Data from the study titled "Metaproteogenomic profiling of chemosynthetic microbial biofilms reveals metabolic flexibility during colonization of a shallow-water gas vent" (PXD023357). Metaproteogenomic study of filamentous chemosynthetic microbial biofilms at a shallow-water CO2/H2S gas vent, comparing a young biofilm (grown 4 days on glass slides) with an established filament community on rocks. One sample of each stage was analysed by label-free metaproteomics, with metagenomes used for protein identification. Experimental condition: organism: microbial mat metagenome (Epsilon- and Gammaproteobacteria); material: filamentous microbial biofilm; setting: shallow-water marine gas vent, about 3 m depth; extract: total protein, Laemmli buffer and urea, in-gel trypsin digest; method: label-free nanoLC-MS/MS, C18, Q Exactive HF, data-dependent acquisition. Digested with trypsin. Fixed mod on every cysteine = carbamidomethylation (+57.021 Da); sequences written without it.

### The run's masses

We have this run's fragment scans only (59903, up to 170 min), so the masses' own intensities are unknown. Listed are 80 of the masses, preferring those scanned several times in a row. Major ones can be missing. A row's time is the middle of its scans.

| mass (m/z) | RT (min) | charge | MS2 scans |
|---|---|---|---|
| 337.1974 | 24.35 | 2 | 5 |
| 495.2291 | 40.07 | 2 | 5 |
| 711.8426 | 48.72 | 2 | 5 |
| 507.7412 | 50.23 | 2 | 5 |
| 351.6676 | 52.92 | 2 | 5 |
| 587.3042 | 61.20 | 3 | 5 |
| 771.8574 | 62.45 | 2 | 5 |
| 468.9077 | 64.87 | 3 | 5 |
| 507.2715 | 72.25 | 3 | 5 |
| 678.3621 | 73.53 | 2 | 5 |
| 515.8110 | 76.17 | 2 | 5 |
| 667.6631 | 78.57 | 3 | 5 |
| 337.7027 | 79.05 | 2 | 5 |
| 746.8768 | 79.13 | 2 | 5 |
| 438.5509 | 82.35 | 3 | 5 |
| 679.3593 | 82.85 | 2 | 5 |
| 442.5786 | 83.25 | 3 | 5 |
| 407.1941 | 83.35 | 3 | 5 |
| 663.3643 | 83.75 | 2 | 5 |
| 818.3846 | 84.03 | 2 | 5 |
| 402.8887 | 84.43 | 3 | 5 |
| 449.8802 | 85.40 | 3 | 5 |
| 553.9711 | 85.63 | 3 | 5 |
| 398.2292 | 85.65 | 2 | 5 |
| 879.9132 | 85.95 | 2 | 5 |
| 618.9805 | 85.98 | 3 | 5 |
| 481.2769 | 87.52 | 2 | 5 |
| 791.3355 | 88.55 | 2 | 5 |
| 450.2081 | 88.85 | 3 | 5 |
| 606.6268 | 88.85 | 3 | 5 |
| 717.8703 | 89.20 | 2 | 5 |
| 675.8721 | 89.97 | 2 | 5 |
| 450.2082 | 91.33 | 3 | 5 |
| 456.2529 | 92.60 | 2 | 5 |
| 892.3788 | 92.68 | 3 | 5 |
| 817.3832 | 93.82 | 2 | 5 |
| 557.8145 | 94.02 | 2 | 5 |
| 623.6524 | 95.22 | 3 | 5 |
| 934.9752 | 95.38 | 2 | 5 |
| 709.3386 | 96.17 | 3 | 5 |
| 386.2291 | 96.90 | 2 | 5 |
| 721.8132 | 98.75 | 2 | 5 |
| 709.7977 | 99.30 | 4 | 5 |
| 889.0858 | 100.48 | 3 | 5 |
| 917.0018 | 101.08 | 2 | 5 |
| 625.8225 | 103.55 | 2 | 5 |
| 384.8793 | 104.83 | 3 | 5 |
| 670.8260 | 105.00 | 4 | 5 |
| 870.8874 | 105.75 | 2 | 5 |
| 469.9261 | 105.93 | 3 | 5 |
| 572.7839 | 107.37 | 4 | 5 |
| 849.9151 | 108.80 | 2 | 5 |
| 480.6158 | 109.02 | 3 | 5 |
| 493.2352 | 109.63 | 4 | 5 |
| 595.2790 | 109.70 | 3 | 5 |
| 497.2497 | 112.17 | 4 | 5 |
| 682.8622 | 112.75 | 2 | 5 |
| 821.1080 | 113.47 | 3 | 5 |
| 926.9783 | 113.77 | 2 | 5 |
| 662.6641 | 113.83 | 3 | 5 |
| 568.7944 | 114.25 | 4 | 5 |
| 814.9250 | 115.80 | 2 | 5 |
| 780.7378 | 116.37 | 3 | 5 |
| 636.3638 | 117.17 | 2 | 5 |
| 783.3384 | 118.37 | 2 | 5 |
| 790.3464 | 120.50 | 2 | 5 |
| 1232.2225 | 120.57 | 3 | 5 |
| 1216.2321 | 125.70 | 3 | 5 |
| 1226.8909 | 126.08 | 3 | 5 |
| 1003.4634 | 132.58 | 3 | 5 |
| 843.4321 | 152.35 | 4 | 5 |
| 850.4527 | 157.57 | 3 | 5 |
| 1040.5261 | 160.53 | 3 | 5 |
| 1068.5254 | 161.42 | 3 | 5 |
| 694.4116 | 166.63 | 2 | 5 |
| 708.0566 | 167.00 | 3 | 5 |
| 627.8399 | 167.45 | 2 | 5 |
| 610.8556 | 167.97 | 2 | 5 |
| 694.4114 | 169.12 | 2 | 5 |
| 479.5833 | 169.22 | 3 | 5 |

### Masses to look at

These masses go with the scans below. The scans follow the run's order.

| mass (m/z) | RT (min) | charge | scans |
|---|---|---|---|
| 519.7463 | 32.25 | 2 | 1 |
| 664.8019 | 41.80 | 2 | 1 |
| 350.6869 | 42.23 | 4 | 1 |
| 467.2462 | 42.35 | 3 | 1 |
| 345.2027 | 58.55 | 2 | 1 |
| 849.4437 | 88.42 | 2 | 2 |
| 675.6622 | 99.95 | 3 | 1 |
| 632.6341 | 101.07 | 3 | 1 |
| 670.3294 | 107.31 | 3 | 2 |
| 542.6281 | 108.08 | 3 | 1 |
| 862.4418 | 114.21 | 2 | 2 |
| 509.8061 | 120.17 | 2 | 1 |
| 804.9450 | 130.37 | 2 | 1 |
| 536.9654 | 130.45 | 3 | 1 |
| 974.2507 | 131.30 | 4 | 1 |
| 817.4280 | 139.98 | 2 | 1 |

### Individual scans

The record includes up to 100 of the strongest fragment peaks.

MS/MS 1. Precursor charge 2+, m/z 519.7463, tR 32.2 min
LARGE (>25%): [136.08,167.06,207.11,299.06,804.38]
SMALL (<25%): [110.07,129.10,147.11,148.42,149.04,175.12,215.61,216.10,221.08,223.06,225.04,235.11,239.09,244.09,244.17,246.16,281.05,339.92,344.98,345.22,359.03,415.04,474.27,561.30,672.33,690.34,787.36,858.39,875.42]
Identified fragments: 175.12 -> y1, 246.16 -> y2, 345.22 -> y3, 474.27 -> y4, 561.30 -> y5, 690.34 -> y6, 804.38 -> y7, 875.42 -> y8, 235.11 -> b2, 672.33 -> y6-H2O, 787.36 -> y7-NH3, 858.39 -> y8-NH3, 207.11 -> a2, 216.10 -> int NE-CO, 244.09 -> int NE, 136.08 -> imm(Y)
Candidates, best first:
- YANESEVAR (0.99)

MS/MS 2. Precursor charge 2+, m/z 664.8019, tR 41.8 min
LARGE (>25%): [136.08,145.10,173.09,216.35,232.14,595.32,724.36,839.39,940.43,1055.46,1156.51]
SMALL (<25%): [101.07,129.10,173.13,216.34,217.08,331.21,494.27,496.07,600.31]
Identified fragments: 232.14 -> y2, 331.21 -> y3, 494.27 -> y4, 595.32 -> y5, 724.36 -> y6, 839.39 -> y7, 940.43 -> y8, 1055.46 -> y9, 1156.51 -> y10, 173.09 -> b2, 145.10 -> a2, 217.08 -> int TD, 136.08 -> imm(Y)
Candidates, best first:
- TATDTDETYVGR (0.99)

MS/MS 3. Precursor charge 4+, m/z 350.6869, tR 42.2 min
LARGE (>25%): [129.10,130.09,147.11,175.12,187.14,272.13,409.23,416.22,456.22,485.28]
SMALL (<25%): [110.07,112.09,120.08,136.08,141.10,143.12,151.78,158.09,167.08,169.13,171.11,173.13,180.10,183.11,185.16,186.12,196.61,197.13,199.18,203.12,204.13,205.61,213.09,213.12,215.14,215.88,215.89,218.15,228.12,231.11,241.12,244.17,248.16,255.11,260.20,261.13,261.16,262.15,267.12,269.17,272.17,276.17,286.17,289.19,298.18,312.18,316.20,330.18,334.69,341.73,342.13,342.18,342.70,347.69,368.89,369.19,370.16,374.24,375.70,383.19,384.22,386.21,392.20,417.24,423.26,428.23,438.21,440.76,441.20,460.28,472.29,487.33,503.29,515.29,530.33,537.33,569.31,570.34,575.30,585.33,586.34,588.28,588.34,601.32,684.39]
Identified fragments: 175.12 -> y1, 312.18 -> y2, 409.23 -> y3, 537.33 -> y4, 269.17 -> y4++, 684.39 -> y5, 342.70 -> y5++, 416.22 -> y6++, 272.13 -> b2, 369.19 -> b3, 456.22 -> b4, 569.31 -> b5, 158.09 -> y1-NH3, 392.20 -> y3-NH3, 196.61 -> y3-NH3++, 384.22 -> y6-CH4SO++, 255.11 -> b2-NH3, 438.21 -> b4-H2O, 428.23 -> a4, 334.69 -> prec-CH4SO++++, 298.18 -> int PSI, 110.07 -> imm(H), 112.09 -> imm(R-NH3), 120.08 -> imm(F)
Candidates, best first:
- RDPSIM[Oxidation]FKPHR (0.99)

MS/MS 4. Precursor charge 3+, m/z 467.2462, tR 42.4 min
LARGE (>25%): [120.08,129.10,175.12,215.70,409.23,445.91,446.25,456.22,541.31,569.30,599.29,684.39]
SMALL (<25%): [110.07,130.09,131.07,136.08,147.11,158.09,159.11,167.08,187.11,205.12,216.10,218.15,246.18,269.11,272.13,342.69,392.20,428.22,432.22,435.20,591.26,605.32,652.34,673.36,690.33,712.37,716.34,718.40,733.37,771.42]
Same neutral mass as scan 3, at another charge and at about the same time. Shared peaks include that scan's b2, b4, b5, y1, y3 and y5.
Identified fragments: 175.12 -> y1, 409.23 -> y3, 205.12 -> y3++, 684.39 -> y5, 272.13 -> b2, 456.22 -> b4, 569.30 -> b5, 716.34 -> b6, 158.09 -> y1-NH3, 392.20 -> y3-NH3, 652.34 -> b6-CH4SO, 428.22 -> a4, 541.31 -> a5, 445.91 -> prec-CH4SO+++, 110.07 -> imm(H), 120.08 -> imm(F), 446.25 -> prec-CH4SO+++ iso1
Candidates, best first:
- RDPSIM[Oxidation]FKPHR (0.98)

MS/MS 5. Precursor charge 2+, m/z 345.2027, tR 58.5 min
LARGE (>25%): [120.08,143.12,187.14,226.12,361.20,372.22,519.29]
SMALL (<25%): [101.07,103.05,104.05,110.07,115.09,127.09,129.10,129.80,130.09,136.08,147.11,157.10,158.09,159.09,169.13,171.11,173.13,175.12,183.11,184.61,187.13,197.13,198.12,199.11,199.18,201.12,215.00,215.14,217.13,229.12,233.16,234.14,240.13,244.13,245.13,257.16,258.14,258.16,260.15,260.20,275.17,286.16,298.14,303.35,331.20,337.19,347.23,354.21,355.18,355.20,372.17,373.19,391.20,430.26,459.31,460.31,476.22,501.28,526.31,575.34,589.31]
Identified fragments: -
Candidates, best first: unassigned

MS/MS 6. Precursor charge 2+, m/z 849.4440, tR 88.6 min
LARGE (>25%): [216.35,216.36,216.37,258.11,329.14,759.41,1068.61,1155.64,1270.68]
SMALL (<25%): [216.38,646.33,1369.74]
Identified fragments: 646.33 -> y7, 759.41 -> y8, 1068.61 -> y11, 1155.64 -> y12, 1270.68 -> y13, 1369.74 -> y14, 258.11 -> b3, 329.14 -> b4
Candidates, best first:
- AADAVDSPVILQGSAGAR (0.90)

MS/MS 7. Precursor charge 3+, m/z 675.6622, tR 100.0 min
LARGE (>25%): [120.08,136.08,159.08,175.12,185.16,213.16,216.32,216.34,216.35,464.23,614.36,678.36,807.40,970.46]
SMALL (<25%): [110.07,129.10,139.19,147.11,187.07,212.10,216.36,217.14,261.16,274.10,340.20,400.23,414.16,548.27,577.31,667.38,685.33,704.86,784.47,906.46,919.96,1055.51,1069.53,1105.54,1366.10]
Identified fragments: 175.12 -> y1, 464.23 -> y4, 577.31 -> y5, 678.36 -> y6, 807.40 -> y7, 970.46 -> y8, 1069.53 -> y9, 704.86 -> y12++, 919.96 -> y17++, 187.07 -> b2, 274.10 -> b3, 1055.51 -> b11, 400.23 -> y4-CH4SO, 614.36 -> y6-CH4SO, 906.46 -> y8-CH4SO, 414.16 -> b5-H2O, 159.08 -> a2, 212.10 -> int NP, 340.20 -> int PNK, 136.08 -> imm(Y)
Candidates, best first:
- DASGTANPNKVYETIAM[Oxidation]AR (0.99)

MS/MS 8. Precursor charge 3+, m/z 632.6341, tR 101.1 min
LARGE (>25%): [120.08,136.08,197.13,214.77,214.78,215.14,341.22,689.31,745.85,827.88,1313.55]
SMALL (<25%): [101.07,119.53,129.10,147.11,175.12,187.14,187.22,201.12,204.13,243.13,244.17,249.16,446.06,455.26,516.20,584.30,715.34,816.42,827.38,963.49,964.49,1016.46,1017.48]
Identified fragments: 147.11 -> y1, 244.17 -> y2, 341.22 -> y3, 455.26 -> y4, 584.30 -> y5, 715.34 -> y6, 689.31 -> y11++, 745.85 -> y12++, 827.38 -> y13++, 243.13 -> b2, 129.10 -> y1-H2O, 1016.46 -> b8-H2O, 215.14 -> a2, 120.08 -> imm(F), 136.08 -> imm(Y)
Candidates, best first:
- EIYIERDDFMENPPK (0.99)

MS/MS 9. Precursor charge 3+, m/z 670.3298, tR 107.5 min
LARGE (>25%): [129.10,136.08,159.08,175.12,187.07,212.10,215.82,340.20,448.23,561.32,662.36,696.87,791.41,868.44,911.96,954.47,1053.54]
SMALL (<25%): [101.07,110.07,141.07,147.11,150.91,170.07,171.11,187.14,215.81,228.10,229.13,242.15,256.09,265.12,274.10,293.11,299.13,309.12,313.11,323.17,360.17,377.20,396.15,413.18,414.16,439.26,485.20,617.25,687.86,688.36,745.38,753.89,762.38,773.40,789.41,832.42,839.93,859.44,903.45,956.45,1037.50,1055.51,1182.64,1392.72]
Against scan 7, this peptide measures about 16.00 Da lighter. The peaks in common include scan 7's b2, b3, b11 and y1. Moved by the same mass: that scan's y4 to 448.23, y5 to 561.32, y6 to 662.36, y7 to 791.41, y8 to 954.47.
Identified fragments: 175.12 -> y1, 377.20 -> y3, 448.23 -> y4, 561.32 -> y5, 662.36 -> y6, 791.41 -> y7, 954.47 -> y8, 1053.54 -> y9, 1392.72 -> y12, 696.87 -> y12++, 753.89 -> y13++, 789.41 -> y14++, 839.93 -> y15++, 868.44 -> y16++, 911.96 -> y17++, 187.07 -> b2, 274.10 -> b3, 617.25 -> b7, 1055.51 -> b11, 229.13 -> y2-NH3, 360.17 -> y3-NH3, 323.17 -> y6-NH3++, 773.40 -> y7-H2O, 687.86 -> y12-H2O++, 745.38 -> y13-NH3++, 859.44 -> y16-H2O++, 903.45 -> y17-NH3++, 256.09 -> b3-H2O, 313.11 -> b4-H2O, 414.16 -> b5-H2O, 485.20 -> b6-H2O, 1037.50 -> b11-H2O, 159.08 -> a2, 212.10 -> int NP, 265.12 -> int YE-CO, 293.11 -> int YE, 340.20 -> int PNK, 439.26 -> int PNKV, 136.08 -> imm(Y), 688.36 -> y12-H2O++ iso1
Candidates, best first:
- DASGTANPNKVYETIAMAR (0.99)

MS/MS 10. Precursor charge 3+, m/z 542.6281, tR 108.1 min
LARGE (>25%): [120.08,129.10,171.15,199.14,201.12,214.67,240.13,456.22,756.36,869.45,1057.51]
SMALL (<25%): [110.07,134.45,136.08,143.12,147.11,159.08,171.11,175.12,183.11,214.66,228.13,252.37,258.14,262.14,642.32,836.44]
Identified fragments: 147.11 -> y1, 262.14 -> y2, 456.22 -> y4, 642.32 -> y6, 756.36 -> y7, 869.45 -> y8, 1057.51 -> y10, 199.14 -> b2, 129.10 -> y1-H2O, 171.15 -> a2, 143.12 -> int GL-CO, 159.08 -> int TG, 171.11 -> int GL, 183.11 -> int VT-H2O, 201.12 -> int VT, 228.13 -> int IN, 240.13 -> int VTG-H2O, 258.14 -> int VTG, 110.07 -> imm(H)
Candidates, best first:
- VVVTGLGMINSVGHDK (0.99)

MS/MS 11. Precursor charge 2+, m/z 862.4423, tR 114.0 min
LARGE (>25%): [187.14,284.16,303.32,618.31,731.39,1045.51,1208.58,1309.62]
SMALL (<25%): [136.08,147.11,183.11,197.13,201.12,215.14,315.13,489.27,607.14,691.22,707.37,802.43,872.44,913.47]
Identified fragments: 147.11 -> y1, 489.27 -> y4, 618.31 -> y5, 731.39 -> y6, 802.43 -> y7, 1045.51 -> y9, 1208.58 -> y10, 1309.62 -> y11, 201.12 -> b2, 913.47 -> y8-NH3, 183.11 -> b2-H2O, 284.16 -> b3-H2O, 187.14 -> int TL-CO, 197.13 -> int TL-H2O, 215.14 -> int TL, 315.13 -> int DQA, 136.08 -> imm(Y)
Candidates, best first:
- LSTLTYDQALEDNIK (0.99)

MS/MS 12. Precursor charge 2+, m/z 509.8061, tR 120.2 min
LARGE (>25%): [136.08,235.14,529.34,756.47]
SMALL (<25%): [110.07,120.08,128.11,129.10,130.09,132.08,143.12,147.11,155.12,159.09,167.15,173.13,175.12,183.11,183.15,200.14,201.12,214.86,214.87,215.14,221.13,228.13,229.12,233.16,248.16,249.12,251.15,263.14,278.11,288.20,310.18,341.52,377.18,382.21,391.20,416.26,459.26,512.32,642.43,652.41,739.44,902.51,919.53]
Identified fragments: 175.12 -> y1, 288.20 -> y2, 416.26 -> y3, 529.34 -> y4, 642.43 -> y5, 756.47 -> y6, 919.53 -> y7, 263.14 -> b2, 377.18 -> b3, 512.32 -> y4-NH3, 739.44 -> y6-NH3, 902.51 -> y7-NH3, 235.14 -> a2, 200.14 -> int NI-CO, 228.13 -> int NI, 278.11 -> int YN, 391.20 -> int YNI, 136.08 -> imm(Y)
Candidates, best first:
- VYNILQLR (0.99)

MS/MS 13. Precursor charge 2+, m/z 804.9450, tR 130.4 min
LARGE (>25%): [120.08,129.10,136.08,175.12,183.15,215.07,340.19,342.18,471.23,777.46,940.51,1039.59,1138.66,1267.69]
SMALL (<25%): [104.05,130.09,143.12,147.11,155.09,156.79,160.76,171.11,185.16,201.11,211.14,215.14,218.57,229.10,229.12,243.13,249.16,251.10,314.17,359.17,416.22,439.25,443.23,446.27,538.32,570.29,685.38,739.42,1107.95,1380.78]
Identified fragments: 147.11 -> y1, 777.46 -> y7, 940.51 -> y8, 1039.59 -> y9, 1138.66 -> y10, 1267.69 -> y11, 1380.78 -> y12, 739.42 -> y13++, 229.10 -> b2, 342.18 -> b3, 471.23 -> b4, 570.29 -> b5, 129.10 -> y1-H2O, 130.09 -> y1-NH3, 201.11 -> a2, 443.23 -> a4, 183.15 -> int PL-CO, 211.14 -> int PL, 215.14 -> int LE-CO, 229.12 -> int EV, 243.13 -> int LE, 340.19 -> int PLE, 439.25 -> int PLEV, 538.32 -> int PLEVV, 104.05 -> imm(M), 120.08 -> imm(F), 136.08 -> imm(Y)
Candidates, best first:
- MPLEVVYGFANLKK (0.50)
- MPIEVVYGFANLKK (0.50)

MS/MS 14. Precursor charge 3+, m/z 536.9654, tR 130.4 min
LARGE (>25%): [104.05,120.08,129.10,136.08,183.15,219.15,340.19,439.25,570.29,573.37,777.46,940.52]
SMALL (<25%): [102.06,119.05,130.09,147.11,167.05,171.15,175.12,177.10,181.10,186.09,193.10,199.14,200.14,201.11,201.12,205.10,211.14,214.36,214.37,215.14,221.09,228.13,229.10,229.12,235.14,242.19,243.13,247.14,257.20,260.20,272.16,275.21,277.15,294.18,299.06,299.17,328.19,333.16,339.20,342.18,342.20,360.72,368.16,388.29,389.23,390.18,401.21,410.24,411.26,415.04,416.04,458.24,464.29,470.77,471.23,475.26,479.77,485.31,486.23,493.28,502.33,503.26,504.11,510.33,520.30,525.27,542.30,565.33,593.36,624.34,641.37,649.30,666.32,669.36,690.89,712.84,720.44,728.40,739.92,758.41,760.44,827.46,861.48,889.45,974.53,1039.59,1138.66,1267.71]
Identified fragments: 147.11 -> y1, 275.21 -> y2, 388.29 -> y3, 502.33 -> y4, 573.37 -> y5, 720.44 -> y6, 360.72 -> y6++, 777.46 -> y7, 389.23 -> y7++, 940.52 -> y8, 470.77 -> y8++, 1039.59 -> y9, 520.30 -> y9++, 1138.66 -> y10, 1267.71 -> y11, 690.89 -> y12++, 493.28 -> y13+++, 229.10 -> b2, 342.18 -> b3, 471.23 -> b4, 570.29 -> b5, 669.36 -> b6, 889.45 -> b8, 129.10 -> y1-H2O, 130.09 -> y1-NH3, 257.20 -> y2-H2O, 485.31 -> y4-NH3, 760.44 -> y7-NH3, 201.11 -> a2, 542.30 -> a5, 641.37 -> a6, 171.15 -> int VV-CO, 177.10 -> int GF-CO, 183.15 -> int PL-CO, 186.09 -> int AN, 193.10 -> int YG-CO, 199.14 -> int VV, 200.14 -> int NL-CO, 201.12 -> int EV-CO, 205.10 -> int GF, 211.14 -> int PL, 215.14 -> int LE-CO, 221.09 -> int YG, 228.13 -> int NL, 229.12 -> int EV, 242.19 -> int LK, 243.13 -> int LE, 299.17 -> int ANL, 328.19 -> int EVV, 333.16 -> int FAN, 340.19 -> int PLE, 342.20 -> int LEV, 368.16 -> int YGF, 390.18 -> int GFAN, 439.25 -> int PLEV, 102.06 -> imm(E), 104.05 -> imm(M), 120.08 -> imm(F), 136.08 -> imm(Y)
Candidates, best first:
- MPLEVVYGFANLKK (0.50)
- MPIEVVYGFANLKK (0.50)
Another precursor seems to contribute: VFVYTGLFK/2 at m/z 537.31, with 247.14 -> b2, 294.18 -> y2, 464.29 -> y4, 565.33 -> y5, 728.40 -> y6, 827.46 -> y7, 974.53 -> y8

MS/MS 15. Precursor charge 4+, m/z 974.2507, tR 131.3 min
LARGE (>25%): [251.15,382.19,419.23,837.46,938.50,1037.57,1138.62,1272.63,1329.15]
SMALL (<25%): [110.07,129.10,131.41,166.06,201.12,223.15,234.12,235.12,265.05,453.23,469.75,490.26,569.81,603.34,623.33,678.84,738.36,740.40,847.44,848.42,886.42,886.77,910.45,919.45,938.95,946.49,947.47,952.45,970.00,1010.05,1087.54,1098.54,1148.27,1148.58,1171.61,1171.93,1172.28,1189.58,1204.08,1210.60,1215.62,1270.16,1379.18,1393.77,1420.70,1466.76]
Identified fragments: 490.26 -> y5, 603.34 -> y6, 740.40 -> y7, 837.46 -> y8, 419.23 -> y8++, 938.50 -> y9, 469.75 -> y9++, 1037.57 -> y10, 1138.62 -> y11, 569.81 -> y11++, 1466.76 -> y14, 1270.16 -> y24++, 1171.61 -> y33+++, 251.15 -> b2, 382.19 -> b3, 453.23 -> b4, 623.33 -> b6, 738.36 -> b7, 1098.54 -> b10, 938.95 -> b17++, 848.42 -> b23+++, 1329.15 -> b24++, 919.45 -> b25+++, 129.10 -> y1-H2O, 1420.70 -> b26-NH3++, 223.15 -> a2, 970.00 -> prec-NH3++++, 201.12 -> int VT, 235.12 -> int HP, 110.07 -> imm(H)
Candidates, best first:
- IHMAGIDVFNKEPATDHPLLDLDNVTVTPHLGANTK (0.99)

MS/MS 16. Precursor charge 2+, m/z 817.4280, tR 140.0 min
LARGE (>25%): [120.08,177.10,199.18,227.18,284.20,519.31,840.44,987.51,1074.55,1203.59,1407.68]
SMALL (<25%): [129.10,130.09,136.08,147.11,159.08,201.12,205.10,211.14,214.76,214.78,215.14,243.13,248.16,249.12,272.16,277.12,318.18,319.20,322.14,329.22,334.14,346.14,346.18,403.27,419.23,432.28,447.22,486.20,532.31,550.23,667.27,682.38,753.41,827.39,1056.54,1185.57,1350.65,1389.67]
Identified fragments: 147.11 -> y1, 248.16 -> y2, 319.20 -> y3, 432.28 -> y4, 519.31 -> y5, 682.38 -> y6, 753.41 -> y7, 840.44 -> y8, 987.51 -> y9, 1074.55 -> y10, 1203.59 -> y11, 1350.65 -> y12, 1407.68 -> y13, 227.18 -> b2, 284.20 -> b3, 129.10 -> y1-H2O, 130.09 -> y1-NH3, 1056.54 -> y10-H2O, 1185.57 -> y11-H2O, 1389.67 -> y13-H2O, 199.18 -> a2, 159.08 -> int SA, 177.10 -> int GF-CO, 201.12 -> int SL, 205.10 -> int GF, 249.12 -> int FE-CO, 272.16 -> int SLA, 277.12 -> int FE, 318.18 -> int LGF, 322.14 -> int SFS, 334.14 -> int GFE, 447.22 -> int LGFE, 120.08 -> imm(F), 136.08 -> imm(Y)
Candidates, best first:
- LLGFESFSAYSLATK (0.99)

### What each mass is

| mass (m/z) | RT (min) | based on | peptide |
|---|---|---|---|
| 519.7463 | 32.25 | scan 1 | YANESEVAR |
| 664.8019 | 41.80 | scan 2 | TATDTDETYVGR |
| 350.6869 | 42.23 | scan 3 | RDPSIM[Oxidation]FKPHR |
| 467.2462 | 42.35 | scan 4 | RDPSIM[Oxidation]FKPHR |
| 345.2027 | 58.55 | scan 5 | unknown |
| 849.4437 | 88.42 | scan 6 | AADAVDSPVILQGSAGAR |
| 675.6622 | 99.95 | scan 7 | DASGTANPNKVYETIAM[Oxidation]AR |
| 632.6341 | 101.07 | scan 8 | EIYIERDDFMENPPK |
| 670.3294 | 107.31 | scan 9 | DASGTANPNKVYETIAMAR |
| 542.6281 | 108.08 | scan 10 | VVVTGLGMINSVGHDK |
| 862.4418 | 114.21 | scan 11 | LSTLTYDQALEDNIK |
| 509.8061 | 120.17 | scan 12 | VYNILQLR |
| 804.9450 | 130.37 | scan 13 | MPLEVVYGFANLKK (I or L uncertain) |
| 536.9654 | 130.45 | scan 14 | MPLEVVYGFANLKK (I or L uncertain) |
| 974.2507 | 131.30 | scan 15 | IHMAGIDVFNKEPATDHPLLDLDNVTVTPHLGANTK |
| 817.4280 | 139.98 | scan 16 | LLGFESFSAYSLATK |